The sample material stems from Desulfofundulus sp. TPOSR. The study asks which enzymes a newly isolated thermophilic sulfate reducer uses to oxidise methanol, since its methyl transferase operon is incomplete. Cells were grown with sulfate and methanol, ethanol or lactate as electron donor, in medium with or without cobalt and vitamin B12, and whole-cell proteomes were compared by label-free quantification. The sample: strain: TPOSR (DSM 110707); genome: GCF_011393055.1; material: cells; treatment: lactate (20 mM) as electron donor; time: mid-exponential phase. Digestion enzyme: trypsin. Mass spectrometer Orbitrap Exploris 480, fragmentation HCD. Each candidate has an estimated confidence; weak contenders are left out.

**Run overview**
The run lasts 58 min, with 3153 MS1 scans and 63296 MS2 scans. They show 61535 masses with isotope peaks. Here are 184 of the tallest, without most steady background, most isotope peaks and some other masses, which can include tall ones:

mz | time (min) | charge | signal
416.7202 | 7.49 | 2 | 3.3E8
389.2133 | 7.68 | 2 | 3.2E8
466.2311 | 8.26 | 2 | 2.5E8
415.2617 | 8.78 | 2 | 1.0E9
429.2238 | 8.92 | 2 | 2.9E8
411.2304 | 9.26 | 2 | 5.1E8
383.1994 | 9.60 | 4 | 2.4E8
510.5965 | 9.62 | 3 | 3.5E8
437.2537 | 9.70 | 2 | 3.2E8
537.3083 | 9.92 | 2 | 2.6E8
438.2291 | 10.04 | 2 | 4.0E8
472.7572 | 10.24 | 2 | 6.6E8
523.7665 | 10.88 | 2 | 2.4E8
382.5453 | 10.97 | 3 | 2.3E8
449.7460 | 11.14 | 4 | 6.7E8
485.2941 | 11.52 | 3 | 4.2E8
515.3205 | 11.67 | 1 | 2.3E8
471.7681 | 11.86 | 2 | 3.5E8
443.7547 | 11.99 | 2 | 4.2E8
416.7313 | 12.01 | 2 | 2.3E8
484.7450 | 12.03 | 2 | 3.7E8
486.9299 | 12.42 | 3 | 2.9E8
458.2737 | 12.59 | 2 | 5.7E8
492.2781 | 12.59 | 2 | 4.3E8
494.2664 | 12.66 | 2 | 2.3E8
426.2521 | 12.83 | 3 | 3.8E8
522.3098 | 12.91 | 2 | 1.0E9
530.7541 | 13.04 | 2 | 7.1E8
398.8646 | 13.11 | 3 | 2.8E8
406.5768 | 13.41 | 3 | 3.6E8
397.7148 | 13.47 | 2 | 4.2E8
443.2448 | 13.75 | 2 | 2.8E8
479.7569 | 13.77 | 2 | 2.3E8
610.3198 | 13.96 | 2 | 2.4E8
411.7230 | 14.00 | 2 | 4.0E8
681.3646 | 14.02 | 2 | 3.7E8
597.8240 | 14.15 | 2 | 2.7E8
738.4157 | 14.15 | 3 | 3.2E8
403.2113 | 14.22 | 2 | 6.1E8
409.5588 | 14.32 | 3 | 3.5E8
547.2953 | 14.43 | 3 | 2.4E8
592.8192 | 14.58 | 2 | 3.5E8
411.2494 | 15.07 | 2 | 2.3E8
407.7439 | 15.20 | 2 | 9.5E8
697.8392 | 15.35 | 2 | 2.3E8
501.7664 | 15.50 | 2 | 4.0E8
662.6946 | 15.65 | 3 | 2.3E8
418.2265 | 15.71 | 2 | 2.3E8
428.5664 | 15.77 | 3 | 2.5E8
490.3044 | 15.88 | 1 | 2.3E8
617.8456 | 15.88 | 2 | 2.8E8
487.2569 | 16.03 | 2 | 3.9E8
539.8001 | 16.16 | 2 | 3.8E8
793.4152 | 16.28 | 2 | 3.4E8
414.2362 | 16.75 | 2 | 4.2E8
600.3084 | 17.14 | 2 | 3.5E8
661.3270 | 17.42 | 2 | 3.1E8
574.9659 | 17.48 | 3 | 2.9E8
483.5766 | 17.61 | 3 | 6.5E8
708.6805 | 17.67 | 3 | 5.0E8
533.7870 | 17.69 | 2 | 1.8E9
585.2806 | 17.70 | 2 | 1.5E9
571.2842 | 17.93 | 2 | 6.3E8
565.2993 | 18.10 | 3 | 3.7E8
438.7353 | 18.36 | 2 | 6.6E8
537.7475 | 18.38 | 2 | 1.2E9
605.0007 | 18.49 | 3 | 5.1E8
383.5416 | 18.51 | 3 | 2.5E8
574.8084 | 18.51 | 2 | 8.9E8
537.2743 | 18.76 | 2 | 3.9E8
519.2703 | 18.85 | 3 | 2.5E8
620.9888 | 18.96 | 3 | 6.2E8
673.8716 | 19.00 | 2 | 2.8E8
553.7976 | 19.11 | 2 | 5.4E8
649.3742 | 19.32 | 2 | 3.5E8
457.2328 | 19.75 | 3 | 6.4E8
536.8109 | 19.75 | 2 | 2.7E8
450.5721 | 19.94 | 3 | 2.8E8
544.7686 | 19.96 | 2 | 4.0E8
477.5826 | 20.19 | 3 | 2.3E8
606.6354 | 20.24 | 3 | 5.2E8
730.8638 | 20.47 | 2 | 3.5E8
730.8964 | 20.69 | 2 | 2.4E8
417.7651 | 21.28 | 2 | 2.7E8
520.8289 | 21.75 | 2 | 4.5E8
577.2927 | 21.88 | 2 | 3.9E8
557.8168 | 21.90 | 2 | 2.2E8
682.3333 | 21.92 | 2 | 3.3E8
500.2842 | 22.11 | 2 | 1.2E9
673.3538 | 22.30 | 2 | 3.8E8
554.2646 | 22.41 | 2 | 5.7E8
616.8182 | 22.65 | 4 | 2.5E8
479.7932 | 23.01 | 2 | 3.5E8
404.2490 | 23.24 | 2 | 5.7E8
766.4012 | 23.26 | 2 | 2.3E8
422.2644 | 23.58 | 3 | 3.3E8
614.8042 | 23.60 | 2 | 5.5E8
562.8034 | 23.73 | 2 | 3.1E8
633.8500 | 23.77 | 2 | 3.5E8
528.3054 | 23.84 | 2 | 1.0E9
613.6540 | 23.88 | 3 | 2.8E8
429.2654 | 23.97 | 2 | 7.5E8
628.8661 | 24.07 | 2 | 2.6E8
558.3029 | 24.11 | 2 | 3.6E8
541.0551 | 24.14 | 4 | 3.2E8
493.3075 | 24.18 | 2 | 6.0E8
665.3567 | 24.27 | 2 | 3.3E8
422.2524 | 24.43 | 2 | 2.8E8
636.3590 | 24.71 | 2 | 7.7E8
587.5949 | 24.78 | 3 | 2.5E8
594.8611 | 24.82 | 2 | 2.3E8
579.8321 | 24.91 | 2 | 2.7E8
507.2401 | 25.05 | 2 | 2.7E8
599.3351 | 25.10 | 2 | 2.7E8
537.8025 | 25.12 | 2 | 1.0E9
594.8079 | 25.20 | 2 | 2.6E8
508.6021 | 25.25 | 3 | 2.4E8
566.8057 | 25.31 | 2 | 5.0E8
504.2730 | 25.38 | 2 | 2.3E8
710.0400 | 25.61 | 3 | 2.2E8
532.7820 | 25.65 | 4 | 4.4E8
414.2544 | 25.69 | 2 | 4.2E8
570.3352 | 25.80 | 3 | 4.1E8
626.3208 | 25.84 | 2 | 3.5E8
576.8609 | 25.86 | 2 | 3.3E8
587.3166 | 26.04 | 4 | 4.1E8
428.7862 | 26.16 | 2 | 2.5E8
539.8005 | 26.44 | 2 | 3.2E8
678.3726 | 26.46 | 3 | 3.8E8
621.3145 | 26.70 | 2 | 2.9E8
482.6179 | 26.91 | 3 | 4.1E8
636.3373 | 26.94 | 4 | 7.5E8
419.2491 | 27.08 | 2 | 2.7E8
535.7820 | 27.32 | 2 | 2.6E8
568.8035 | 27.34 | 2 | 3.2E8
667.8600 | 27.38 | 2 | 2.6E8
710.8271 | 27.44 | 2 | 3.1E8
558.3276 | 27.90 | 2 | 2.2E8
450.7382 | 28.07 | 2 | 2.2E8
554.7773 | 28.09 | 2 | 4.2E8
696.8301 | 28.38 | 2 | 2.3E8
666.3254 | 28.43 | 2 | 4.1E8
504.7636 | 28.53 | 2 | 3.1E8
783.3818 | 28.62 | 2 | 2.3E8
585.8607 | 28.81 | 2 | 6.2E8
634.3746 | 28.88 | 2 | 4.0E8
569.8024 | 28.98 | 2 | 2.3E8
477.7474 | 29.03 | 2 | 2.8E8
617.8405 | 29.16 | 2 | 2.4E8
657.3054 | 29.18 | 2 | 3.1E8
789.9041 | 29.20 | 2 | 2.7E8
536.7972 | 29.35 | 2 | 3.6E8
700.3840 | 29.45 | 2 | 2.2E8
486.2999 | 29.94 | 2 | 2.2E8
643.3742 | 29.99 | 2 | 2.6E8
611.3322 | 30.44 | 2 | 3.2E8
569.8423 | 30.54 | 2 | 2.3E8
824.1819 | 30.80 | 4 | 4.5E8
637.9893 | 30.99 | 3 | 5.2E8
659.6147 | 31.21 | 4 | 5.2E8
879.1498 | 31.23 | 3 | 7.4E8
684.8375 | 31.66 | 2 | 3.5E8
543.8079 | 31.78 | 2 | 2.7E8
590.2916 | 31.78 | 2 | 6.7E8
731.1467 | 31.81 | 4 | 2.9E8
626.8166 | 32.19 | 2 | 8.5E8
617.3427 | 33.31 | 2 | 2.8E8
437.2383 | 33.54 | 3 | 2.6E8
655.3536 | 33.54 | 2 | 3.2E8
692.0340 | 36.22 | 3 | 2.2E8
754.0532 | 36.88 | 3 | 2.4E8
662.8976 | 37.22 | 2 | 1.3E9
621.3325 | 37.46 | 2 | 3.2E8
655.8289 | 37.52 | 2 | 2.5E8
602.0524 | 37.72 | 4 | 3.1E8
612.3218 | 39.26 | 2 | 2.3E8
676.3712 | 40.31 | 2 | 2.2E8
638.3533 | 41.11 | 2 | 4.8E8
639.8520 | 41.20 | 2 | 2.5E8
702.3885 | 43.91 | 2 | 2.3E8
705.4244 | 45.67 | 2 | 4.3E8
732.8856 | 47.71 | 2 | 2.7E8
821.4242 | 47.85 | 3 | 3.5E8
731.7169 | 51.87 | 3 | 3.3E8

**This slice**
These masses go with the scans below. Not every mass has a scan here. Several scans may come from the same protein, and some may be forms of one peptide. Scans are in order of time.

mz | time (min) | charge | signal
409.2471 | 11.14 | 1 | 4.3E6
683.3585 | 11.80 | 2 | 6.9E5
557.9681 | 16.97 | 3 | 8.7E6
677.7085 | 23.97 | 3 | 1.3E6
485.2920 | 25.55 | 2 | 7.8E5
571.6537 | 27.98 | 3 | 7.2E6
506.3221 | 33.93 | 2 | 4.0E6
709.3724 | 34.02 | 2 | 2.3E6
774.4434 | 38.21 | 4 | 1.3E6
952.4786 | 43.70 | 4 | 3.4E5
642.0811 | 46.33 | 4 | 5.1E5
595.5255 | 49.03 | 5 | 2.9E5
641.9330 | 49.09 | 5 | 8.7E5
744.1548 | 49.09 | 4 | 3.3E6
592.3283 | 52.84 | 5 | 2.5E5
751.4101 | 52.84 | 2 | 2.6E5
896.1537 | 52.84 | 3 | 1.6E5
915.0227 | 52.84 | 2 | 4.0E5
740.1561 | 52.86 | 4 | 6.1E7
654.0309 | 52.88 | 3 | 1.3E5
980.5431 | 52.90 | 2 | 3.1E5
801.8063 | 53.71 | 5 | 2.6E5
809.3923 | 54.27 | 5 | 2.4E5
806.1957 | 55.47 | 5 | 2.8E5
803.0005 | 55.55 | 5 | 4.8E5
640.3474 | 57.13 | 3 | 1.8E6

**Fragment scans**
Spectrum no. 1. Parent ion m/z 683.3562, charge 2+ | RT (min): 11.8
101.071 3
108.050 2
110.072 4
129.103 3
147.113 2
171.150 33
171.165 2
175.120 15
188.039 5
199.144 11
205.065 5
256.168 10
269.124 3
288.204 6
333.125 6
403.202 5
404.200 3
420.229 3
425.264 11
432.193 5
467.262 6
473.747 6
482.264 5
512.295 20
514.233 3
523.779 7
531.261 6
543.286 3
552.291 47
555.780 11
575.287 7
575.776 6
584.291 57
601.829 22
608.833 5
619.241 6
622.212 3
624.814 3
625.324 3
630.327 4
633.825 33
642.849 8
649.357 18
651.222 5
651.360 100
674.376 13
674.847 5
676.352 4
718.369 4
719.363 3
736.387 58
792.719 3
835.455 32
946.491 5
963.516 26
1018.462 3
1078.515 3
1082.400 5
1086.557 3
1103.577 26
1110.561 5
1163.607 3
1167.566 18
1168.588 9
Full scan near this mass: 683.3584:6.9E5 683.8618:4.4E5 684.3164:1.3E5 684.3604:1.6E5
Assignment: none found

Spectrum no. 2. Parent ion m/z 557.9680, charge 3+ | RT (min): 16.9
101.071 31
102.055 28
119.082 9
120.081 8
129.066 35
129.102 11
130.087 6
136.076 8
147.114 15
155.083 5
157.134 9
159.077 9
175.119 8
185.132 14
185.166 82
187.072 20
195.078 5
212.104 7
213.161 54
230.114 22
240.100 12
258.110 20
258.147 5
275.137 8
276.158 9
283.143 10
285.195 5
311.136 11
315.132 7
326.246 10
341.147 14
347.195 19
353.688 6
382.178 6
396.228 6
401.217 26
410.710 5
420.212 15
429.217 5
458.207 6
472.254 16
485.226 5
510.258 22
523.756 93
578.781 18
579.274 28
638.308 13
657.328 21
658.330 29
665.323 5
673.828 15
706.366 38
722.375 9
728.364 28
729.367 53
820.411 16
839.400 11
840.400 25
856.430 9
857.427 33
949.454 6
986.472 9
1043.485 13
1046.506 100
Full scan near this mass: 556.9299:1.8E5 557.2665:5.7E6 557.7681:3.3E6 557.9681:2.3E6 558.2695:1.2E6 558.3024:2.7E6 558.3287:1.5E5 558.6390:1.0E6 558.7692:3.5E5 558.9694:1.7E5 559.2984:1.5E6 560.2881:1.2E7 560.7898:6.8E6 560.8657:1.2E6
Assignment: LVLATQPENPHAPER (almost certain, 99%)
Source protein: MoxR-like ATPase (SAMN02745219_00196, A0A1M6ALU6, Desulfofundulus thermosubterraneus)
What each peak is: 175.12 y(1) | 401.22 y(3) | 472.25 y(4) | 706.37 y(6) | 353.69 y(6)²⁺ | 820.41 y(7) | 410.71 y(7)²⁺ | 949.45 y(8) | 1046.51 y(9) | 523.76 y(9)²⁺ | 638.31 y(11)²⁺ | 673.83 y(12)²⁺ | 213.16 b(2) | 326.25 b(3) | 578.78 y(10)-H2O²⁺ | 579.27 y(10)-NH3²⁺ | 185.17 a(2) | 212.10 NP internal | 230.11 TQ internal | 341.15 PEN internal | 101.07 imm. Q | 102.06 imm. E

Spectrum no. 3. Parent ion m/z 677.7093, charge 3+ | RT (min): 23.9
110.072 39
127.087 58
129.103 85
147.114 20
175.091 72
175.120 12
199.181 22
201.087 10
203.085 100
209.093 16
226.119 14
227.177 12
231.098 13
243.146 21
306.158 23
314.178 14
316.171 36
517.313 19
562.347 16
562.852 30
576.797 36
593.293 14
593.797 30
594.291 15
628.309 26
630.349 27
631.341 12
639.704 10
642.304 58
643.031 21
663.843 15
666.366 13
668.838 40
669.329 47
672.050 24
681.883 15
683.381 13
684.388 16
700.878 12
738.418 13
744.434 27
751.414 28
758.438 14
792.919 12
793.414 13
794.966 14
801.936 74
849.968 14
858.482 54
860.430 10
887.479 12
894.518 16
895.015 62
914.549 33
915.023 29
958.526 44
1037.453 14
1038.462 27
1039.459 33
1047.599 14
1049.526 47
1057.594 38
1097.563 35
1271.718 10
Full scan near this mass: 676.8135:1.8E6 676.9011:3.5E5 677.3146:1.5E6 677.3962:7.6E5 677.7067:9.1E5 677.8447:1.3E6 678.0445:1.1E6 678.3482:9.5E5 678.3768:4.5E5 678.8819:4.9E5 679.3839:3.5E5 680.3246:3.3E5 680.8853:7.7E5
Assignment: AMILTTETLVAEKPEKEK (almost certain, 99%)
Source protein: Chaperonin GroEL (groEL, A0A1M6E6S5, Desulfofundulus thermosubterraneus)
What each peak is: 147.11 y(1) | 630.35 y(5) | 758.44 y(6) | 887.48 y(7) | 958.53 y(8) | 1057.59 y(9) | 1271.72 y(11) | 751.41 y(13)²⁺ | 801.94 y(14)²⁺ | 858.48 y(15)²⁺ | 915.02 y(16)²⁺ | 203.09 b(2) | 316.17 b(3) | 129.10 y(1)-H2O | 793.41 y(14)-NH3²⁺ | 849.97 y(15)-NH3²⁺ | 175.09 a(2)

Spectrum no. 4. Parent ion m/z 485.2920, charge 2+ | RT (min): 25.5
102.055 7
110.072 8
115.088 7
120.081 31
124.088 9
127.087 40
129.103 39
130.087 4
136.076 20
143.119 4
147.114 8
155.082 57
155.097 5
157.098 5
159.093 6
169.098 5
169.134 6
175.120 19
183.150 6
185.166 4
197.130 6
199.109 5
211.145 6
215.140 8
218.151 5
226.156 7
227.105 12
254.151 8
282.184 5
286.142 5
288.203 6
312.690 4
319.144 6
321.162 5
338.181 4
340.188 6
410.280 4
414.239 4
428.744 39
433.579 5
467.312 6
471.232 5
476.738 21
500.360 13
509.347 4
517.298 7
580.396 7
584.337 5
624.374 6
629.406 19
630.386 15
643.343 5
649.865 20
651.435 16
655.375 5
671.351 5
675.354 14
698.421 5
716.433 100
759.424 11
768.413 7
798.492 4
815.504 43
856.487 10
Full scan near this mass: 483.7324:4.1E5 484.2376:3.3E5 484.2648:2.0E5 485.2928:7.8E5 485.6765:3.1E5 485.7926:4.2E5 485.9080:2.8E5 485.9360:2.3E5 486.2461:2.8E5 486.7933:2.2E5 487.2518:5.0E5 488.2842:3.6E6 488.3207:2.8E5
Assignment: GPVTEVVIR (highly likely, 90%)
Source protein: Site-specific DNA-methyltransferase (adenine-specific) (GFC01_02170, A0A6N7IM94, Desulfofundulus thermobenzoicus)
What each peak is: 175.12 y(1) | 288.20 y(2) | 716.43 y(6) | 815.50 y(7) | 155.08 b(2) | 254.15 b(3) | 698.42 y(6)-H2O | 127.09 a(2) | 226.16 a(3) | 102.06 imm. E

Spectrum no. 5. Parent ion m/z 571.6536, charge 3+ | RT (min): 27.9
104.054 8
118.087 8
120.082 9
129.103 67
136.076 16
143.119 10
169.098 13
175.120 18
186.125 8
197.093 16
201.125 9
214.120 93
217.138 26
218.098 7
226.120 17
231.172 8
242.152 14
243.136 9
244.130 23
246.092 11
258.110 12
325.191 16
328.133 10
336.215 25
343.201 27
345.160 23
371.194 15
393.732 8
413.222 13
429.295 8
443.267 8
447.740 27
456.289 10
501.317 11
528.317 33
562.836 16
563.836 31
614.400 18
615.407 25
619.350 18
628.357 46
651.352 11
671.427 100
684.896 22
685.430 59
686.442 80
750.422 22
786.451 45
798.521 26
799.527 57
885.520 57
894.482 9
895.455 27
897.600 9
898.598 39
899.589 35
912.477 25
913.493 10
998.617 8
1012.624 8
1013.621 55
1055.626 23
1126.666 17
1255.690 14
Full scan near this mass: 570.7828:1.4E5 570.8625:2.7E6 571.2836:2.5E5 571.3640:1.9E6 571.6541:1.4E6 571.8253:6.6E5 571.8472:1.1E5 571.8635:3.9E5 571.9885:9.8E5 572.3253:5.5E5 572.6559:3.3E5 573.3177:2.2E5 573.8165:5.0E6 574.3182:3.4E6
Assignment: VNMIEAGIVDPAKVTR (almost certain, 99%)
Source protein: Chaperonin GroEL (groEL, A0A1M6E6S5, Desulfofundulus thermosubterraneus)
What each peak is: 175.12 y(1) | 671.43 y(6) | 336.22 y(6)²⁺ | 786.45 y(7) | 393.73 y(7)²⁺ | 885.52 y(8) | 443.27 y(8)²⁺ | 1055.63 y(10) | 528.32 y(10)²⁺ | 1126.67 y(11) | 563.84 y(11)²⁺ | 628.36 y(12)²⁺ | 684.90 y(13)²⁺ | 750.42 y(14)²⁺ | 214.12 b(2) | 345.16 b(3) | 619.35 y(12)-H2O²⁺ | 197.09 b(2)-NH3 | 328.13 b(3)-NH3 | 186.13 a(2) | 169.10 PA internal | 201.13 VT internal | 218.10 NM-CO internal | 242.15 AGI internal | 243.14 IE internal | 246.09 NM internal | 258.11 EAG internal | 371.19 IEAG internal | 104.05 imm. M

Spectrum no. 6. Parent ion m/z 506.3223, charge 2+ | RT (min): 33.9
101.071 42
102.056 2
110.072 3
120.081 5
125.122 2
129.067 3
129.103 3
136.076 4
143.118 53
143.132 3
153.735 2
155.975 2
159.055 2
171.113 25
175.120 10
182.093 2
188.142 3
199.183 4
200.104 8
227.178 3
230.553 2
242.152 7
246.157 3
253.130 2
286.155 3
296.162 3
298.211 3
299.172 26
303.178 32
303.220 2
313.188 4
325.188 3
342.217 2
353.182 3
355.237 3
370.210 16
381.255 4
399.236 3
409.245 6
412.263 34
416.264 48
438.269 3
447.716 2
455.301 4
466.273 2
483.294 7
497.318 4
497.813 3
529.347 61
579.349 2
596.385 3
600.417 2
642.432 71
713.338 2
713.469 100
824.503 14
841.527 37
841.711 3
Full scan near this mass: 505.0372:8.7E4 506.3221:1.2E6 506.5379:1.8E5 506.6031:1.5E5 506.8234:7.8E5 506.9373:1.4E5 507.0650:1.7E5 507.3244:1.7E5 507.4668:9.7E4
Assignment: GLQALILGAR (almost certain, 99%)
Source protein: MoxR-like ATPase (SAMN02745219_00196, A0A1M6ALU6, Desulfofundulus thermosubterraneus)
What each peak is: 175.12 y(1) | 246.16 y(2) | 303.18 y(3) | 416.26 y(4) | 529.35 y(5) | 642.43 y(6) | 713.47 y(7) | 841.53 y(8) | 171.11 b(2) | 299.17 b(3) | 370.21 b(4) | 483.29 b(5) | 286.16 y(3)-NH3 | 399.24 y(4)-NH3 | 824.50 y(8)-NH3 | 353.18 b(4)-NH3 | 466.27 b(5)-NH3 | 579.35 b(6)-NH3 | 143.12 a(2) | 342.22 a(4) | 455.30 a(5) | 497.32 precursor-H2O²⁺ | 497.81 precursor-NH3²⁺ | 129.07 GA internal | 199.18 LI-CO internal | 200.10 QA internal | 227.18 LI internal | 242.15 LQ internal | 298.21 ALI internal | 313.19 LQA internal | 355.24 ILGA internal | 101.07 imm. Q

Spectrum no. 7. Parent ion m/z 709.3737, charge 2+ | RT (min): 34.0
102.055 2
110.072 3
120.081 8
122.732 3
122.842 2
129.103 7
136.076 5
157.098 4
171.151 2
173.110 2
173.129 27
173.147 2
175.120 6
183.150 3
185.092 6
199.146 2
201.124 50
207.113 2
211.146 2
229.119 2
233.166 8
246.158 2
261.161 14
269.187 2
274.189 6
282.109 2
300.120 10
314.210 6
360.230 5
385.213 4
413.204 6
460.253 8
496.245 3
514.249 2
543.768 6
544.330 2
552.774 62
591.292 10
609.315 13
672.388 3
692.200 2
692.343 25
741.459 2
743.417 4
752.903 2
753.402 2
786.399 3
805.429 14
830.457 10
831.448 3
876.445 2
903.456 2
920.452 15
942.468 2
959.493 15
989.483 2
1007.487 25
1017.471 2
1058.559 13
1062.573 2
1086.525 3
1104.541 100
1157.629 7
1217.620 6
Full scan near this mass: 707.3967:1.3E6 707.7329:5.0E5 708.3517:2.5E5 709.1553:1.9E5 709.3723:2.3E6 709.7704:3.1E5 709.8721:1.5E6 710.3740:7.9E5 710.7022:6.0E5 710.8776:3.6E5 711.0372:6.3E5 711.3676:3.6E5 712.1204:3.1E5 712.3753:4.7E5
Assignment: SLLPSDLTMGEVR (almost certain, 99%)
Source protein: 6-carboxy-5,6,7,8-tetrahydropterin synthase (SAMN02745219_00909, A0A1M6DGK5, Desulfofundulus thermosubterraneus)
What each peak is: 175.12 y(1) | 274.19 y(2) | 460.25 y(4) | 591.29 y(5) | 692.34 y(6) | 805.43 y(7) | 920.45 y(8) | 1007.49 y(9) | 1104.54 y(10) | 552.77 y(10)²⁺ | 1217.62 y(11) | 609.32 y(11)²⁺ | 201.12 b(2) | 314.21 b(3) | 989.48 y(9)-H2O | 1086.53 y(10)-H2O | 543.77 y(10)-H2O²⁺ | 173.13 a(2) | 157.10 PS-CO internal | 183.15 LP-CO internal | 185.09 PS internal | 211.15 LP internal | 229.12 DL internal | 282.11 PSD-H2O internal | 300.12 PSD internal | 413.20 LPSD internal | 514.25 PSDLT internal | 102.06 imm. E

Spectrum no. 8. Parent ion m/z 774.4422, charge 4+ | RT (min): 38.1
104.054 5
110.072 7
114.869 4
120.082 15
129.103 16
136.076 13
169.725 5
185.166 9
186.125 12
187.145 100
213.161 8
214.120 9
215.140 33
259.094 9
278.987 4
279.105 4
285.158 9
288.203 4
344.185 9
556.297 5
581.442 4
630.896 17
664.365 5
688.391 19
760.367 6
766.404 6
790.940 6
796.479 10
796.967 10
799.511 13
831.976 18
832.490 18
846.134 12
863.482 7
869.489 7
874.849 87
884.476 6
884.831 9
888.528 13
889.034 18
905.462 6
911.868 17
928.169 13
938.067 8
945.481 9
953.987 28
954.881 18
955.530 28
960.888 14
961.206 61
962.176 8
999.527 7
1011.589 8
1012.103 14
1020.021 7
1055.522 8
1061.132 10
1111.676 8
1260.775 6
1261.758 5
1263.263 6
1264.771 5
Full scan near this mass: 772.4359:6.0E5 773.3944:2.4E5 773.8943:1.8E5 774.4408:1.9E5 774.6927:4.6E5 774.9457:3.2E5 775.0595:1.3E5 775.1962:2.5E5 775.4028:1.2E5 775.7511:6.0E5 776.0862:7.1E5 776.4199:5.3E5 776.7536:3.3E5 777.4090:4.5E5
Assignment: TLEEPPAHVVFVLATTEPHKVPLTILSR (highly likely, 90%)
Source protein: DNA-directed DNA polymerase (SAMN02745219_02095, A0A1M6HTT2, Desulfofundulus thermosubterraneus)
What each peak is: 799.51 y(7) | 1260.78 y(11) | 630.90 y(11)²⁺ | 796.48 y(14)²⁺ | 831.98 y(15)²⁺ | 888.53 y(16)²⁺ | 938.07 y(17)²⁺ | 1011.59 y(18)²⁺ | 1061.13 y(19)²⁺ | 1263.26 y(23)²⁺ | 874.85 y(24)³⁺ | 960.89 y(26)³⁺ | 215.14 b(2) | 344.19 b(3) | 187.15 a(2) | 185.17 VL-CO internal | 213.16 VL internal | 259.09 EE internal | 110.07 imm. H | 120.08 imm. F | 889.03 y(16)²⁺ isotope

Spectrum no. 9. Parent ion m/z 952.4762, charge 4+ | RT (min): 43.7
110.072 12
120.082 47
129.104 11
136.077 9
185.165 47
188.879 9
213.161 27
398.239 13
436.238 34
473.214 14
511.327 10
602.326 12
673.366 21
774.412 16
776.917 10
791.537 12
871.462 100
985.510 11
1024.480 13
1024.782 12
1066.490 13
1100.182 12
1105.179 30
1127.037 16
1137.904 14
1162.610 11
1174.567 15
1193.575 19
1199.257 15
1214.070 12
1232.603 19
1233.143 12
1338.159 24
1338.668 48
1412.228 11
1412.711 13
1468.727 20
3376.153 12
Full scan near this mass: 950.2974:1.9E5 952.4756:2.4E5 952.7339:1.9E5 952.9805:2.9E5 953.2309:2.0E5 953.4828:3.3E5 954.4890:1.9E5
Assignment: LVGQIVGELDHSYLNDLHPFSEPNFNPTAENLAR (highly likely, 90%)
Source protein: 6-carboxy-5,6,7,8-tetrahydropterin synthase (SAMN02745219_00909, A0A1M6DGK5, Desulfofundulus thermosubterraneus)
What each peak is: 602.33 y(5) | 673.37 y(6) | 774.41 y(7) | 871.46 y(8) | 436.24 y(8)²⁺ | 985.51 y(9) | 1066.49 y(28)³⁺ | 213.16 b(2) | 398.24 b(4) | 511.33 b(5) | 1232.60 b(22)²⁺ | 1338.16 b(24)²⁺ | 1468.73 b(26)²⁺ | 185.17 a(2) | 473.21 PNFN internal | 110.07 imm. H | 120.08 imm. F | 136.08 imm. Y | 1338.67 b(24)²⁺ isotope

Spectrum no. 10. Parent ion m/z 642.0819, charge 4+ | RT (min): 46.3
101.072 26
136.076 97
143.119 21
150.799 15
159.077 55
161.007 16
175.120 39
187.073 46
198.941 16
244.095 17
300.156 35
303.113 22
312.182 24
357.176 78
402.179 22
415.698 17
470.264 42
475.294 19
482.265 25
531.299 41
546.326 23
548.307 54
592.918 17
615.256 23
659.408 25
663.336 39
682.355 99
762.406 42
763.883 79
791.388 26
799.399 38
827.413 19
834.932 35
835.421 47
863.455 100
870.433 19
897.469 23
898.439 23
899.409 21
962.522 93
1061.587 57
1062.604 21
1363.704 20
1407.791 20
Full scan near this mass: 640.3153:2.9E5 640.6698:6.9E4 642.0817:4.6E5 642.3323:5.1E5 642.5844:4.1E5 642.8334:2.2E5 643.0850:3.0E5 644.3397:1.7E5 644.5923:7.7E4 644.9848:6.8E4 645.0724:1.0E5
Assignment: DALGILDQAAAYGNMVVTVDHVHR (almost certain, 99%)
Source protein: DNA-directed DNA polymerase (SAMN02745219_02095, A0A1M6HTT2, Desulfofundulus thermosubterraneus)
What each peak is: 175.12 y(1) | 312.18 y(2) | 548.31 y(4) | 663.34 y(5) | 762.41 y(6) | 863.46 y(7) | 962.52 y(8) | 1061.59 y(9) | 531.30 y(9)²⁺ | 1363.70 y(12) | 682.36 y(12)²⁺ | 763.88 y(13)²⁺ | 799.40 y(14)²⁺ | 834.93 y(15)²⁺ | 870.43 y(16)²⁺ | 187.07 b(2) | 300.16 b(3) | 357.18 b(4) | 470.26 b(5) | 897.47 b(9) | 159.08 a(2) | 244.10 DQ internal | 303.11 GNM internal | 402.18 GNMV internal | 101.07 imm. Q | 136.08 imm. Y

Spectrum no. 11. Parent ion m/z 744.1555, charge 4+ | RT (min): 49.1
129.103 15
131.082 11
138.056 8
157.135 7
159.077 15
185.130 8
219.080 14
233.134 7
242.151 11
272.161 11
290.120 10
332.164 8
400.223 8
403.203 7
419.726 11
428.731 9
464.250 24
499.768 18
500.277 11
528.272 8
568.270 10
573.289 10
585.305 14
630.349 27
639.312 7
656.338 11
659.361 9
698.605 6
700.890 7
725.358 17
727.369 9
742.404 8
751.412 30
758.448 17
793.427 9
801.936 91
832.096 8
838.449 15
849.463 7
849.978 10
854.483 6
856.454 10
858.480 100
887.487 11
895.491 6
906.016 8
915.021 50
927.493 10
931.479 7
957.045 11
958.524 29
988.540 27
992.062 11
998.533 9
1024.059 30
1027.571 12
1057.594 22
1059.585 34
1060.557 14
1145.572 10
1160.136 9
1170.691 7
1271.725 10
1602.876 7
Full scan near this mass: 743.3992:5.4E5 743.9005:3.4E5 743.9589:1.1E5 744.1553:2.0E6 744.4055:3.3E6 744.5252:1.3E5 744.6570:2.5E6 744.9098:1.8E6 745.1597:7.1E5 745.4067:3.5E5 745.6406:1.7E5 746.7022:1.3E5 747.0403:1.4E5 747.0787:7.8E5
Relative to scan 3, this peptide measures about 942.49 Da heavier. The peaks in common include that scan's y(7), y(8), y(9), y(11), y(13)²⁺, y(14)²⁺, y(15)²⁺ and y(16)²⁺. Moved by the same mass: scan 3's b(2) to 1145.57 (b(12) here).
Assignment: SALQNAASIAAM[Oxidation]ILTTETLVAEKPEKEK (almost certain, 99%)
Source protein: Chaperonin GroEL (groEL, A0A1M6E6S5, Desulfofundulus thermosubterraneus)
What each peak is: 630.35 y(5) | 758.45 y(6) | 887.49 y(7) | 958.52 y(8) | 1057.59 y(9) | 1170.69 y(10) | 1271.73 y(11) | 700.89 y(12)²⁺ | 751.41 y(13)²⁺ | 1602.88 y(14) | 801.94 y(14)²⁺ | 858.48 y(15)²⁺ | 915.02 y(16)²⁺ | 988.54 y(17)²⁺ | 659.36 y(17)³⁺ | 1024.06 y(18)²⁺ | 1059.59 y(19)²⁺ | 159.08 b(2) | 272.16 b(3) | 400.22 b(4) | 585.31 b(6) | 656.34 b(7) | 856.45 b(9) | 927.49 b(10) | 998.53 b(11) | 1145.57 b(12) | 129.10 y(1)-H2O | 742.40 y(13)-H2O²⁺ | 793.43 y(14)-NH3²⁺ | 849.46 y(15)-H2O²⁺ | 906.02 y(16)-H2O²⁺ | 992.06 y(18)-CH4SO²⁺ | 568.27 b(6)-NH3 | 639.31 b(7)-NH3 | 725.36 b(8)-H2O | 838.45 b(9)-H2O | 131.08 a(2) | 157.14 AL-CO internal | 185.13 AL internal | 219.08 AM[Oxidation] internal | 242.15 LQ internal | 290.12 AAM[Oxidation] internal | 332.16 AM[Oxidation]I internal | 403.20 IAAM[Oxidation] internal

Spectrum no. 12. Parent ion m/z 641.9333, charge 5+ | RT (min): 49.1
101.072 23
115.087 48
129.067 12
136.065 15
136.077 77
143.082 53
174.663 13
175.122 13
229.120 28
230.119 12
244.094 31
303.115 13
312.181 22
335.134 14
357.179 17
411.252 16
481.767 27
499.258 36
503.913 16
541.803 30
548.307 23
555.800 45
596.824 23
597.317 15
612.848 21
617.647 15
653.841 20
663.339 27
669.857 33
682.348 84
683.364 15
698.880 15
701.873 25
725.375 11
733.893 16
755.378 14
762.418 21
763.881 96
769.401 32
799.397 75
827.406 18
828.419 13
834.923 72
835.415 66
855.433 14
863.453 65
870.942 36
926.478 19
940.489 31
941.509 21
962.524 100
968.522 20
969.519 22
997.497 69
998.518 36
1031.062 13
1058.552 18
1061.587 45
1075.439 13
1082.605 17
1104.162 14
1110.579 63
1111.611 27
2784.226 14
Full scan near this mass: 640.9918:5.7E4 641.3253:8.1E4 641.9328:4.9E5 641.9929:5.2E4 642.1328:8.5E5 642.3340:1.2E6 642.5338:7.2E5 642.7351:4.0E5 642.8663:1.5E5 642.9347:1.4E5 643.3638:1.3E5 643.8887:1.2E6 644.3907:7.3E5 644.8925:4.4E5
Relative to scan 10, this peptide measures about 640.33 Da heavier. Shared peaks include that scan's y(5), y(7), y(8), y(9), y(12)²⁺, y(13)²⁺, y(14)²⁺ and y(15)²⁺. Shifted by that mass: that scan's b(2) to 827.41 (b(9) here), b(3) to 940.49 (b(10) here), b(4) to 997.50 (b(11) here), b(5) to 1110.58 (b(12) here).
Assignment: AADGGLRDALGILDQAAAYGNMVVTVDHVHR (almost certain, 99%)
Source protein: DNA-directed DNA polymerase (SAMN02745219_02095, A0A1M6HTT2, Desulfofundulus thermosubterraneus)
What each peak is: 175.12 y(1) | 312.18 y(2) | 411.25 y(3) | 548.31 y(4) | 663.34 y(5) | 863.45 y(7) | 962.52 y(8) | 481.77 y(8)²⁺ | 1061.59 y(9) | 596.82 y(10)²⁺ | 653.84 y(11)²⁺ | 682.35 y(12)²⁺ | 763.88 y(13)²⁺ | 799.40 y(14)²⁺ | 834.92 y(15)²⁺ | 143.08 b(2) | 827.41 b(9) | 940.49 b(10) | 997.50 b(11) | 499.26 b(11)²⁺ | 1110.58 b(12) | 555.80 b(12)²⁺ | 669.86 b(14)²⁺ | 733.89 b(15)²⁺ | 769.40 b(16)²⁺ | 755.38 y(13)-NH3²⁺ | 725.38 b(15)-NH3²⁺ | 115.09 a(2) | 969.52 a(11) | 1082.61 a(12) | 229.12 LD internal | 244.09 DQ internal | 303.12 GNM internal | 335.13 YGN internal | 357.18 LDQ internal | 101.07 imm. Q | 136.08 imm. Y

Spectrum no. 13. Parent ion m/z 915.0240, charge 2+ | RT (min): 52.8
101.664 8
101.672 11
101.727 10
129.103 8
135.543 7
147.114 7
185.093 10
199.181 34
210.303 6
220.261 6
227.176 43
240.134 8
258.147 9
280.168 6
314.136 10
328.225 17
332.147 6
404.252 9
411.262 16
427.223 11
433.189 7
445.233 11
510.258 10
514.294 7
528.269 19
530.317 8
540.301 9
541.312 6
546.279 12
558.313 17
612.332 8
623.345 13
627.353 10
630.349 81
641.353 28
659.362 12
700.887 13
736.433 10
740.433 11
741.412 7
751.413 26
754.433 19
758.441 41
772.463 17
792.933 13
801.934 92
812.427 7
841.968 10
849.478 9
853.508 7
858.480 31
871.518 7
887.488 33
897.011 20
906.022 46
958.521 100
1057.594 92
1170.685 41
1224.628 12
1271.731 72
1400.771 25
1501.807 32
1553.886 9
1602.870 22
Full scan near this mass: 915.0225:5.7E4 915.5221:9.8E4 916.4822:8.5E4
Relative to scan 3, the neutral mass is about 202.07 Da lighter. Recurring here: that scan's y(6), y(7), y(8), y(9), y(11), y(13)²⁺, y(14)²⁺ and y(15)²⁺.
Assignment: ILTTETLVAEKPEKEK (almost certain, 99%)
Source protein: Chaperonin GroEL (groEL, A0A1M6E6S5, Desulfofundulus thermosubterraneus)
What each peak is: 147.11 y(1) | 404.25 y(3) | 630.35 y(5) | 758.44 y(6) | 887.49 y(7) | 958.52 y(8) | 1057.59 y(9) | 1170.69 y(10) | 1271.73 y(11) | 1400.77 y(12) | 700.89 y(12)²⁺ | 1501.81 y(13) | 751.41 y(13)²⁺ | 1602.87 y(14) | 801.93 y(14)²⁺ | 858.48 y(15)²⁺ | 227.18 b(2) | 328.23 b(3) | 558.31 b(5) | 659.36 b(6) | 871.52 b(8) | 1553.89 b(14) | 841.97 b(15)²⁺ | 129.10 y(1)-H2O | 258.15 y(2)-H2O | 612.33 y(5)-H2O | 740.43 y(6)-H2O | 741.41 y(6)-NH3 | 792.93 y(14)-H2O²⁺ | 849.48 y(15)-H2O²⁺ | 411.26 b(4)-H2O | 540.30 b(5)-H2O | 641.35 b(6)-H2O | 754.43 b(7)-H2O | 853.51 b(8)-H2O | 199.18 a(2) | 906.02 precursor-H2O²⁺ | 314.14 TTE-H2O internal | 332.15 TTE internal | 445.23 LTTE internal

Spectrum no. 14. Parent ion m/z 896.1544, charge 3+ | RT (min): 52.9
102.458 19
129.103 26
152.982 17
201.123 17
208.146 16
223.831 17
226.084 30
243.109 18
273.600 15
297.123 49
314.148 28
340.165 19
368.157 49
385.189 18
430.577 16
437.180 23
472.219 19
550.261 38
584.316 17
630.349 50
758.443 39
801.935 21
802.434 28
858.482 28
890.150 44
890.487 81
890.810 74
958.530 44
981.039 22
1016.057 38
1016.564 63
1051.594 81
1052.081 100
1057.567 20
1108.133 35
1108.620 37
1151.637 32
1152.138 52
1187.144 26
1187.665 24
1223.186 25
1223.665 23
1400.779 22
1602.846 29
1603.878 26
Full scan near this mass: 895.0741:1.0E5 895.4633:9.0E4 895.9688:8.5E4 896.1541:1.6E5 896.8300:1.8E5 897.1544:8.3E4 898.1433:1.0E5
Compared with scan 3, the neutral mass is about 655.34 Da heavier. Shared peaks include scan 3's y(5), y(6), y(8), y(14)²⁺ and y(15)²⁺.
Assignment: QNAASIAAMILTTETLVAEKPEKEK (almost certain, 98%)
Source protein: Chaperonin GroEL (groEL, A0A1M6E6S5, Desulfofundulus thermosubterraneus)
What each peak is: 630.35 y(5) | 758.44 y(6) | 958.53 y(8) | 1400.78 y(12) | 1602.85 y(14) | 801.94 y(14)²⁺ | 858.48 y(15)²⁺ | 1016.06 y(18)²⁺ | 1051.59 y(19)²⁺ | 1108.13 y(20)²⁺ | 1151.64 y(21)²⁺ | 1187.14 y(22)²⁺ | 243.11 b(2) | 314.15 b(3) | 385.19 b(4) | 472.22 b(5) | 129.10 y(1)-H2O | 226.08 b(2)-NH3 | 297.12 b(3)-NH3 | 368.16 b(4)-NH3 | 890.15 precursor-H2O³⁺ | 890.49 precursor-NH3³⁺ | 201.12 SI internal | 802.43 y(14)²⁺ isotope | 1016.56 y(18)²⁺ isotope | 1152.14 y(21)²⁺ isotope

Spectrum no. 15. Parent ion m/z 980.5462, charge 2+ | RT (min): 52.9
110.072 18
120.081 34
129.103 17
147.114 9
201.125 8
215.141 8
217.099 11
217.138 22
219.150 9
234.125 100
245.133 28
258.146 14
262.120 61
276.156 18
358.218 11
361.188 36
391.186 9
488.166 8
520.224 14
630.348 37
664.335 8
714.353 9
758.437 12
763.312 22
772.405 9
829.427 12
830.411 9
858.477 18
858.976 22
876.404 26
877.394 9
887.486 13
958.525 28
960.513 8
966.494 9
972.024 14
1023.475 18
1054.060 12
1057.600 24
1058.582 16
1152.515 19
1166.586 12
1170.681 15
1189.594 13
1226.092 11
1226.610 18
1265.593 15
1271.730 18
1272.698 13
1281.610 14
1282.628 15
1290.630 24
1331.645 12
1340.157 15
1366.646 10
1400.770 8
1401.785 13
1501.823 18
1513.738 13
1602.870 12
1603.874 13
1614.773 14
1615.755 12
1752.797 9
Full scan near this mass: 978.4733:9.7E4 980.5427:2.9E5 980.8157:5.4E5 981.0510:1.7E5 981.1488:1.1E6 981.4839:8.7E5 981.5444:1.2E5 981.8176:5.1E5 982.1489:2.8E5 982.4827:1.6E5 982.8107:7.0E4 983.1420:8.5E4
Against scan 3, this peptide measures about 71.03 Da lighter. The peaks in common include that scan's y(1), y(5), y(6), y(7), y(8), y(9), y(11) and y(15)²⁺.
Assignment: MILTTETLVAEKPEKEK (almost certain, 99%)
Source protein: Chaperonin GroEL (groEL, A0A1M6E6S5, Desulfofundulus thermosubterraneus)
What each peak is: 147.11 y(1) | 276.16 y(2) | 630.35 y(5) | 758.44 y(6) | 887.49 y(7) | 958.53 y(8) | 1057.60 y(9) | 1170.68 y(10) | 1271.73 y(11) | 1400.77 y(12) | 1501.82 y(13) | 1602.87 y(14) | 858.48 y(15)²⁺ | 245.13 b(2) | 358.22 b(3) | 129.10 y(1)-H2O | 258.15 y(2)-H2O | 772.41 b(7)-H2O | 217.14 a(2) | 972.02 precursor-NH3²⁺ | 858.98 y(15)²⁺ isotope | 1401.79 y(12) isotope | 1603.87 y(14) isotope

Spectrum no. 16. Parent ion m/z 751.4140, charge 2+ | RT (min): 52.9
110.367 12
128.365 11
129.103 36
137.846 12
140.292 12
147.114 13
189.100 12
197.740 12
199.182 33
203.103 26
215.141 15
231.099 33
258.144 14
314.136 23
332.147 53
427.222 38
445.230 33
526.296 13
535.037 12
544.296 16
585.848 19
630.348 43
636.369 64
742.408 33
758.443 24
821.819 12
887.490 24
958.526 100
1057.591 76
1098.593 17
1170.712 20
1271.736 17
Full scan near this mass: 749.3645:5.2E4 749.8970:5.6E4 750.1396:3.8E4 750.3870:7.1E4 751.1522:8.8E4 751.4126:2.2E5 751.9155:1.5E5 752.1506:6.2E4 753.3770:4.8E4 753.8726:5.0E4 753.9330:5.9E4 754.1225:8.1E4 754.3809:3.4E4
Against scan 13, the neutral mass is about 327.22 Da lighter. The peaks in common include scan 13's y(1), y(5), y(6), y(7), y(8), y(9) and y(11). Moved by the same mass: that scan's b(5) to 231.10 (b(2) here), b(6) to 332.15 (b(3) here), b(8) to 544.30 (b(5) here).
Assignment: TETLVAEKPEKEK (almost certain, 99%)
Source protein: Chaperonin GroEL (groEL, A0A1M6E6S5, Desulfofundulus thermosubterraneus)
What each peak is: 147.11 y(1) | 630.35 y(5) | 758.44 y(6) | 887.49 y(7) | 958.53 y(8) | 1057.59 y(9) | 585.85 y(10)²⁺ | 1271.74 y(11) | 636.37 y(11)²⁺ | 231.10 b(2) | 332.15 b(3) | 445.23 b(4) | 544.30 b(5) | 129.10 y(1)-H2O | 258.14 y(2)-H2O | 314.14 b(3)-H2O | 427.22 b(4)-H2O | 526.30 b(5)-H2O | 203.10 a(2) | 742.41 precursor-H2O²⁺ | 215.14 TL internal

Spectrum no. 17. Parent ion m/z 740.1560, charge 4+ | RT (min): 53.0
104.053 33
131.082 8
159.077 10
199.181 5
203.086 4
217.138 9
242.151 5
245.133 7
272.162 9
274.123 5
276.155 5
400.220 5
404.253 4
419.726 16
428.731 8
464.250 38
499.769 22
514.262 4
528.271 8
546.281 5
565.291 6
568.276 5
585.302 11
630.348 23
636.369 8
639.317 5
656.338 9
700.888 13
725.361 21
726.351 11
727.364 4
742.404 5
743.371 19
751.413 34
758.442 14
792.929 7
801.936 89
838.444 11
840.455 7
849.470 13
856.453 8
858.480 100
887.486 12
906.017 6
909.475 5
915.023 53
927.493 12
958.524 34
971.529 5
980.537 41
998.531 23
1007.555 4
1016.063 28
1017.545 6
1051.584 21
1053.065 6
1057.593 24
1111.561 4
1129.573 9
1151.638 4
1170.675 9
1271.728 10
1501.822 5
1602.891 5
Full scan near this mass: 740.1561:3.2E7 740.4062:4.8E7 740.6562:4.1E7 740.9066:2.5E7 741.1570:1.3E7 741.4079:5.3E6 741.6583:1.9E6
Relative to scan 11, this peptide measures about 16.00 Da lighter. Shared peaks include that scan's y(9), y(10), y(11), y(12)²⁺, y(13)²⁺, y(14)²⁺, y(15)²⁺ and y(16)²⁺. Shifted by that mass, divided by the ion's charge: scan 11's b(12) to 1129.57, y(17)²⁺ to 980.54, y(18)²⁺ to 1016.06, y(19)²⁺ to 1051.58.
Assignment: SALQNAASIAAMILTTETLVAEKPEKEK (almost certain, 99%)
Source protein: Chaperonin GroEL (groEL, A0A1M6E6S5, Desulfofundulus thermosubterraneus)
What each peak is: 276.16 y(2) | 404.25 y(3) | 630.35 y(5) | 758.44 y(6) | 887.49 y(7) | 958.52 y(8) | 1057.59 y(9) | 1170.68 y(10) | 1271.73 y(11) | 636.37 y(11)²⁺ | 700.89 y(12)²⁺ | 1501.82 y(13) | 751.41 y(13)²⁺ | 801.94 y(14)²⁺ | 858.48 y(15)²⁺ | 915.02 y(16)²⁺ | 980.54 y(17)²⁺ | 1016.06 y(18)²⁺ | 1051.58 y(19)²⁺ | 1151.64 y(21)²⁺ | 159.08 b(2) | 272.16 b(3) | 400.22 b(4) | 514.26 b(5) | 585.30 b(6) | 656.34 b(7) | 743.37 b(8) | 856.45 b(9) | 927.49 b(10) | 998.53 b(11) | 1129.57 b(12) | 742.40 y(13)-H2O²⁺ | 792.93 y(14)-H2O²⁺ | 849.47 y(15)-H2O²⁺ | 906.02 y(16)-H2O²⁺ | 971.53 y(17)-H2O²⁺ | 1007.56 y(18)-NH3²⁺ | 568.28 b(6)-NH3 | 639.32 b(7)-NH3 | 725.36 b(8)-H2O | 726.35 b(8)-NH3 | 838.44 b(9)-H2O | 909.48 b(10)-H2O | 1111.56 b(12)-H2O | 131.08 a(2) | 203.09 AM internal | 217.14 MI-CO internal | 242.15 LQ internal | 245.13 MI internal | 274.12 AAM internal | 104.05 imm. M

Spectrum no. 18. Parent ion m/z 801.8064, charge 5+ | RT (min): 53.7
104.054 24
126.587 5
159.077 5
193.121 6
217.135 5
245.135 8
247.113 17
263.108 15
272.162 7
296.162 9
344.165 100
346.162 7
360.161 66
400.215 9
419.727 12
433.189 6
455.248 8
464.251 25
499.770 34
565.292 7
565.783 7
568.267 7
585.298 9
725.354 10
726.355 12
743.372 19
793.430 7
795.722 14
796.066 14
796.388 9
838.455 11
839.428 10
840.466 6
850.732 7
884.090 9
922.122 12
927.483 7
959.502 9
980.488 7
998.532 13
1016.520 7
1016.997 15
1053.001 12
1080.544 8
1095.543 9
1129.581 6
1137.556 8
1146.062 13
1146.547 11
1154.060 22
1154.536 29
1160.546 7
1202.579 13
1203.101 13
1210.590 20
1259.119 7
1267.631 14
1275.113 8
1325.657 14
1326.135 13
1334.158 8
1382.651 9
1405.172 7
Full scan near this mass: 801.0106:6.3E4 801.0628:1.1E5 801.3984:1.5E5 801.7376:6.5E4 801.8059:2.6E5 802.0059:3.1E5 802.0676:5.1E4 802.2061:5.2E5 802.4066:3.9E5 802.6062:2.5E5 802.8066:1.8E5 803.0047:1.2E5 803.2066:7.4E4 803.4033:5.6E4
Assignment: SALQNAASIAAMILTTETLVAEKPEKEKDTGMGGGMPPM[Oxidation] (less likely, 30%) / SALQNAASIAAMILTTETLVAEKPEKEKDTGM[Oxidation]GGGMPPM (less likely, 30%) / SALQNAASIAAMILTTETLVAEKPEKEKDTGMGGGM[Oxidation]PPM (less likely, 30%)
The site of the modification is ambiguous.
Source protein: Chaperonin GroEL (groEL, A0A1M6E6S5, Desulfofundulus thermosubterraneus)
What each peak is for the leading candidate: 263.11 y(2) | 360.16 y(3) | 1053.00 y(20)²⁺ | 1275.11 y(24)²⁺ | 1325.66 y(25)²⁺ | 884.09 y(25)³⁺ | 1202.58 y(35)³⁺ | 159.08 b(2) | 272.16 b(3) | 400.22 b(4) | 585.30 b(6) | 743.37 b(8) | 927.48 b(10) | 998.53 b(11) | 1129.58 b(12) | 296.16 y(3)-CH4SO | 568.27 b(6)-NH3 | 725.35 b(8)-H2O | 726.36 b(8)-NH3 | 838.46 b(9)-H2O | 839.43 b(9)-NH3 | 104.05 imm. M

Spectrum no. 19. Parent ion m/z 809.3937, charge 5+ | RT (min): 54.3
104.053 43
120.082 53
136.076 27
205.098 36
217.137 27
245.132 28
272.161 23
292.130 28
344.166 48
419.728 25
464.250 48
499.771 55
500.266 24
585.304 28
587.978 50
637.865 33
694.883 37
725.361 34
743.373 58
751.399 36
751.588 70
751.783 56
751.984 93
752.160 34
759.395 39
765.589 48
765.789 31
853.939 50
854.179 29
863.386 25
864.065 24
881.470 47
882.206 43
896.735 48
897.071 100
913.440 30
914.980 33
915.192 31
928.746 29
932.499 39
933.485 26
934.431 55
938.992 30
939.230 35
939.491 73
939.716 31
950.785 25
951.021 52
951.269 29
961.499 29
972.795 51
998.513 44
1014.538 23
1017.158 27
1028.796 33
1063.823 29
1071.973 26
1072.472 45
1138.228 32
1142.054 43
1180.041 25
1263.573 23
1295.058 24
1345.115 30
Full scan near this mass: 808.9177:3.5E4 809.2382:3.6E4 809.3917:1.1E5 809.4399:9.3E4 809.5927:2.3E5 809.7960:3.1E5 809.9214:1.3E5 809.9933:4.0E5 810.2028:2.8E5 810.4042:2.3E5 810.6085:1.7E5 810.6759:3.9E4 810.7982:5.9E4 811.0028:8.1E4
Assignment: SALQNAASIAAMILTTETLVAEKPEKEKDTGMGGGM[Oxidation]PPM, carrying a calcium ion in place of two protons (+37.947 Da) at an undetermined site (less likely, 20%) / SALQNAASIAAMILTTETLVAEKPEKEKDTGM[Oxidation]GGGMPPM with a calcium ion in place of two protons (+37.947 Da) (unlocalised) (less likely, 15%)
The site of the modification is ambiguous.
Source protein: Chaperonin GroEL (groEL, A0A1M6E6S5, Desulfofundulus thermosubterraneus), if the peptide is right
What each peak is for the leading candidate: 344.17 y(3) | 1071.97 y(20)²⁺ | 896.74 y(25)³⁺ | 934.43 y(26)³⁺ | 272.16 b(3) | 585.30 b(6) | 743.37 b(8) | 998.51 b(11) | 725.36 b(8)-H2O | 104.05 imm. M | 897.07 y(25)³⁺ isotope | 1072.47 y(20)²⁺ isotope

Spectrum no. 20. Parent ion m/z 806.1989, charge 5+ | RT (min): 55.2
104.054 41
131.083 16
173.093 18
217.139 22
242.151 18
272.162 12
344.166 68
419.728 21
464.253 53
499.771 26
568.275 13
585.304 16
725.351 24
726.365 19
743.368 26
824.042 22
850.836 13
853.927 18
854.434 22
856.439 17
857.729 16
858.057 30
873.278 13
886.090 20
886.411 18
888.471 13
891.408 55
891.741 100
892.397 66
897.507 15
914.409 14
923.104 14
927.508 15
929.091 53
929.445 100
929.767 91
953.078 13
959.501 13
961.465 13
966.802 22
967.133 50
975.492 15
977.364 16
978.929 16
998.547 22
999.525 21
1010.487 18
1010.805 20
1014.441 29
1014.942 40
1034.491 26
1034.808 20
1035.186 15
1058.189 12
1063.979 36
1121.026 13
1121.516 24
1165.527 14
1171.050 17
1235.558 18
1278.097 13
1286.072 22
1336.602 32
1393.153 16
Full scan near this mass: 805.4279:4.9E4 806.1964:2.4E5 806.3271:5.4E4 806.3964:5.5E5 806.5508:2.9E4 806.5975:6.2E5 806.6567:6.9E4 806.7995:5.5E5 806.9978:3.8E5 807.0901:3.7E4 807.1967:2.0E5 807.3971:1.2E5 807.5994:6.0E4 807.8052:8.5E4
Assignment: SALQNAASIAAMILTTETLVAEKPEKEKDTGMGGGM[Oxidation]PPM, carrying a sodium ion in place of a proton (+21.982 Da) at an undetermined site (less likely, 20%) / SALQNAASIAAMILTTETLVAEKPEKEKDTGM[Oxidation]GGGMPPM with a sodium ion in place of a proton (+21.982 Da) (unlocalised) (less likely, 15%)
The site of the modification is ambiguous.
Source protein: Chaperonin GroEL (groEL, A0A1M6E6S5, Desulfofundulus thermosubterraneus), if the peptide is right
What each peak is for the leading candidate: 344.17 y(3) | 914.41 y(17)²⁺ | 978.93 y(18)²⁺ | 1014.44 y(19)²⁺ | 1063.98 y(20)²⁺ | 1171.05 y(22)²⁺ | 1235.56 y(23)²⁺ | 824.04 y(23)³⁺ | 1286.07 y(24)²⁺ | 857.73 y(24)³⁺ | 1336.60 y(25)²⁺ | 891.41 y(25)³⁺ | 1393.15 y(26)²⁺ | 929.09 y(26)³⁺ | 966.80 y(27)³⁺ | 1010.49 y(28)³⁺ | 272.16 b(3) | 585.30 b(6) | 743.37 b(8) | 856.44 b(9) | 927.51 b(10) | 568.28 b(6)-NH3 | 725.35 b(8)-H2O | 131.08 a(2) | 104.05 imm. M | 858.06 y(24)³⁺ isotope | 891.74 y(25)³⁺ isotope | 967.13 y(27)³⁺ isotope | 1014.94 y(19)²⁺ isotope

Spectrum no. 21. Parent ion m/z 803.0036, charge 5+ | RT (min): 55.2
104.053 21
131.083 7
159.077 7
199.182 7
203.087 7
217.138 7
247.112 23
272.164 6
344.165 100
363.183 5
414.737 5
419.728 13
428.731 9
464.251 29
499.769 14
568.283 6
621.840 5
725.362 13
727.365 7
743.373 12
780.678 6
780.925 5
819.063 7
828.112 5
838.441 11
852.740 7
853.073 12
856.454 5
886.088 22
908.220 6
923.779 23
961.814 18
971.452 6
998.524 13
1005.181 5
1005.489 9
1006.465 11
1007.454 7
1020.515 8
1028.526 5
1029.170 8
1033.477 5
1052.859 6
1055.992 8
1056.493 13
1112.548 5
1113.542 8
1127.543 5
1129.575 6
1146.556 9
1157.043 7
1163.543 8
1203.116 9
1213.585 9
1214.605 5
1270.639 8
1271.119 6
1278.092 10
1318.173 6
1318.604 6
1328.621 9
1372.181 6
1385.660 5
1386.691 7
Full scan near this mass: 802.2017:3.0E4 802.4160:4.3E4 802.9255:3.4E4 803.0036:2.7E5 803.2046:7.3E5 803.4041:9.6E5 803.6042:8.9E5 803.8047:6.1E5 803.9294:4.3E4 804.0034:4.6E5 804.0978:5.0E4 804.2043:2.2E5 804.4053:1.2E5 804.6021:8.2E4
Assignment: SALQNAASIAAMILTTETLVAEKPEKEKDTGMGGGMPPM and a sodium ion in place of a proton (+21.982 Da), position not fixed by the fragments (about even, 40%)
Source protein: Chaperonin GroEL (groEL, A0A1M6E6S5, Desulfofundulus thermosubterraneus), if the peptide is right
What each peak is: 247.11 y(2) | 344.17 y(3) | 1006.47 y(19)²⁺ | 1055.99 y(20)²⁺ | 1278.09 y(24)²⁺ | 1328.62 y(25)²⁺ | 886.09 y(25)³⁺ | 923.78 y(26)³⁺ | 159.08 b(2) | 272.16 b(3) | 743.37 b(8) | 856.45 b(9) | 998.52 b(11) | 1129.58 b(12) | 568.28 b(6)-NH3 | 725.36 b(8)-H2O | 838.44 b(9)-H2O | 1112.55 b(12)-NH3 | 131.08 a(2) | 203.09 AM internal | 727.37 PEKEKD internal | 104.05 imm. M | 1056.49 y(20)²⁺ isotope

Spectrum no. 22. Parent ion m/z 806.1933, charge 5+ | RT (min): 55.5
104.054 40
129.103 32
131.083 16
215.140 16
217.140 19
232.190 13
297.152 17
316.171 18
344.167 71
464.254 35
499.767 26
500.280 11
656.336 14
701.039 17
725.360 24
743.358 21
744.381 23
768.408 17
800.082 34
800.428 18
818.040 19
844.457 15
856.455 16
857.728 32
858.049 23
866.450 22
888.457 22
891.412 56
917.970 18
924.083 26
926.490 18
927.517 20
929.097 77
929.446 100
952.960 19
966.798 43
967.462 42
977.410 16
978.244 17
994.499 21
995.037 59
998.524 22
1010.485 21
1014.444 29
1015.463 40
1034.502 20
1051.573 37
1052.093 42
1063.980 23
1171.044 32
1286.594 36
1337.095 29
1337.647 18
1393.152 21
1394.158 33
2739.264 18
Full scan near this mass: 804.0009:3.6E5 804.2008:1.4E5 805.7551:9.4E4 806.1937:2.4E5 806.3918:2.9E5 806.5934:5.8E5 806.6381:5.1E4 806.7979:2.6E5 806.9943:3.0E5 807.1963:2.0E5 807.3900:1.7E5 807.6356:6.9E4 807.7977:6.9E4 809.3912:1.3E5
Assignment: SALQNAASIAAMILTTETLVAEKPEKEKDTGMGGGMPPM and a calcium ion in place of two protons (+37.947 Da), position not fixed by the fragments (about even, 40%)
Source protein: Chaperonin GroEL (groEL, A0A1M6E6S5, Desulfofundulus thermosubterraneus), if the peptide is right
What each peak is: 344.17 y(3) | 1014.44 y(19)²⁺ | 1063.98 y(20)²⁺ | 1171.04 y(22)²⁺ | 857.73 y(24)³⁺ | 891.41 y(25)³⁺ | 1393.15 y(26)²⁺ | 929.10 y(26)³⁺ | 966.80 y(27)³⁺ | 1010.49 y(28)³⁺ | 656.34 b(7) | 743.36 b(8) | 856.46 b(9) | 998.52 b(11) | 725.36 b(8)-H2O | 131.08 a(2) | 316.17 AMI internal | 104.05 imm. M

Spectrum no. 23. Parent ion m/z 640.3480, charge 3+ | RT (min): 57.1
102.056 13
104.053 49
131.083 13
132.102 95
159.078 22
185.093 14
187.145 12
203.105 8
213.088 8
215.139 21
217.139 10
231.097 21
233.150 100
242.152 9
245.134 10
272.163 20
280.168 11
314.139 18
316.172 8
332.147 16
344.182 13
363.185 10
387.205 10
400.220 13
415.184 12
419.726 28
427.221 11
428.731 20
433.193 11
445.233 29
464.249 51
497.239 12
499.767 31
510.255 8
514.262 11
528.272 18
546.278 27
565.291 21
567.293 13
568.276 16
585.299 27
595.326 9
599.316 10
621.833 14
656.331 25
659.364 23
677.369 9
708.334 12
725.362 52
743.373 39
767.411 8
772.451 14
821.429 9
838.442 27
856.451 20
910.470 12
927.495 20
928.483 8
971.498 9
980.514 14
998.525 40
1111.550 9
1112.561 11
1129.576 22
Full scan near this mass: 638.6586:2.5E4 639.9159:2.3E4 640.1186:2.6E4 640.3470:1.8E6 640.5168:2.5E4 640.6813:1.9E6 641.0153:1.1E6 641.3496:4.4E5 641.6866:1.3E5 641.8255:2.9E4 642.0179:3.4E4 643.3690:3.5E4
Relative to scan 17, the neutral mass is about 1038.57 Da lighter. The peaks in common include scan 17's b(5), b(6), b(7), b(8), b(9), b(10), b(11) and b(12). Moved by the same mass: scan 17's y(10) to 132.10 (y(1) here), y(11) to 233.15 (y(2) here).
Assignment: SALQNAASIAAMILTTETL (almost certain, 99%)
Source protein: Chaperonin GroEL (groEL, A0A1M6E6S5, Desulfofundulus thermosubterraneus)
What each peak is: 132.10 y(1) | 233.15 y(2) | 677.37 y(6) | 159.08 b(2) | 272.16 b(3) | 400.22 b(4) | 514.26 b(5) | 585.30 b(6) | 656.33 b(7) | 743.37 b(8) | 856.45 b(9) | 927.50 b(10) | 998.53 b(11) | 1129.58 b(12) | 215.14 y(2)-H2O | 344.18 y(3)-H2O | 445.23 y(4)-H2O | 546.28 y(5)-H2O | 659.36 y(6)-H2O | 772.45 y(7)-H2O | 497.24 b(5)-NH3 | 567.29 b(6)-H2O | 568.28 b(6)-NH3 | 725.36 b(8)-H2O | 838.44 b(9)-H2O | 910.47 b(10)-NH3 | 980.51 b(11)-H2O | 1111.55 b(12)-H2O | 1112.56 b(12)-NH3 | 131.08 a(2) | 185.09 TT-H2O internal | 203.11 TT internal | 213.09 TE-H2O internal | 217.14 MI-CO internal | 231.10 TE internal | 242.15 LQ internal | 245.13 MI internal | 316.17 AMI internal | 332.15 TTE internal | 387.21 IAAM internal | 433.19 TTET internal | 102.06 imm. E | 104.05 imm. M

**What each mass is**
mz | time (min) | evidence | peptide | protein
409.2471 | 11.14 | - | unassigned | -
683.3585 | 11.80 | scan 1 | unassigned | -
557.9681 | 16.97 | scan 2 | LVLATQPENPHAPER | MoxR-like ATPase (A0A1M6ALU6)
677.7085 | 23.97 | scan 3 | AMILTTETLVAEKPEKEK | groEL
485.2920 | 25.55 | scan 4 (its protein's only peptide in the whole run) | GPVTEVVIR | Site-specific DNA-methyltransferase (adenine-specific) (A0A6N7IM94) (rests on one peptide)
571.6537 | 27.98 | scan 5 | VNMIEAGIVDPAKVTR | groEL
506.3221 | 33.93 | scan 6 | GLQALILGAR | MoxR-like ATPase (A0A1M6ALU6)
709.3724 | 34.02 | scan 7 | SLLPSDLTMGEVR | 6-carboxy-5,6,7,8-tetrahydropterin synthase (A0A1M6DGK5)
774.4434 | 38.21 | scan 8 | TLEEPPAHVVFVLATTEPHKVPLTILSR | DNA-directed DNA polymerase (A0A1M6HTT2)
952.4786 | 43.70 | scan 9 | LVGQIVGELDHSYLNDLHPFSEPNFNPTAENLAR | 6-carboxy-5,6,7,8-tetrahydropterin synthase (A0A1M6DGK5)
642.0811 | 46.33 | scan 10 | DALGILDQAAAYGNMVVTVDHVHR | DNA-directed DNA polymerase (A0A1M6HTT2)
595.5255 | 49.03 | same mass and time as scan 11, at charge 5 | SALQNAASIAAM[Oxidation]ILTTETLVAEKPEKEK | groEL
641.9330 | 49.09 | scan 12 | AADGGLRDALGILDQAAAYGNMVVTVDHVHR | DNA-directed DNA polymerase (A0A1M6HTT2)
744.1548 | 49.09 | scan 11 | SALQNAASIAAM[Oxidation]ILTTETLVAEKPEKEK | groEL
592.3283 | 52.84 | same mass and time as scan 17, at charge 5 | SALQNAASIAAMILTTETLVAEKPEKEK | groEL
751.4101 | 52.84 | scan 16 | TETLVAEKPEKEK | groEL
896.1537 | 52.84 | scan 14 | QNAASIAAMILTTETLVAEKPEKEK | groEL
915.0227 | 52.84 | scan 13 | ILTTETLVAEKPEKEK | groEL
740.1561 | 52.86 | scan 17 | SALQNAASIAAMILTTETLVAEKPEKEK | groEL
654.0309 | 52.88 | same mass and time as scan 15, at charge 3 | MILTTETLVAEKPEKEK | groEL
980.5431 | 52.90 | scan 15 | MILTTETLVAEKPEKEK | groEL
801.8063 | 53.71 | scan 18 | SALQNAASIAAMILTTETLVAEKPEKEKDTGMGGGMPPM[Oxidation] (site uncertain) | groEL
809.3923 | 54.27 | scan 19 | SALQNAASIAAMILTTETLVAEKPEKEKDTGMGGGM[Oxidation]PPM with a calcium ion in place of two protons (+37.947 Da) (unlocalised) (only a guess) | groEL, if the peptide is right
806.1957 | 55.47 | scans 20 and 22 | SALQNAASIAAMILTTETLVAEKPEKEKDTGMGGGMPPM, carrying a calcium ion in place of two protons (+37.947 Da) at an undetermined site (only a guess) | groEL, if the peptide is right
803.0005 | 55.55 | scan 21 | SALQNAASIAAMILTTETLVAEKPEKEKDTGMGGGMPPM + a sodium ion in place of a proton (+21.982 Da) (site open) (only a guess) | groEL, if the peptide is right
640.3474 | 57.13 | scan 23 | SALQNAASIAAMILTTETL | groEL

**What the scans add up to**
- Scans 2 and 6: 2 peptides of MoxR-like ATPase (SAMN02745219_00196, A0A1M6ALU6, Desulfofundulus thermosubterraneus). These scans cover residues 260-274 and 287-296 of its 352 residues.
- Scans 3, 5, 11, 13, 14, 15, 16, 17, 18 and 23: 9 peptides of Chaperonin GroEL (groEL, A0A1M6E6S5, Desulfofundulus thermosubterraneus). These scans cover residues 485-539 of its 539 residues. Scans 19, 20, 21 and 22 may belong here too.
- Scans 7 and 9: 2 peptides of 6-carboxy-5,6,7,8-tetrahydropterin synthase (SAMN02745219_00909, A0A1M6DGK5, Desulfofundulus thermosubterraneus). These scans cover residues 57-90 and 98-110 of its 127 residues.
- Scans 8, 10 and 12: 3 peptides of DNA-directed DNA polymerase (SAMN02745219_02095, A0A1M6HTT2, Desulfofundulus thermosubterraneus). These scans cover residues 142-169 and 209-239 of its 579 residues.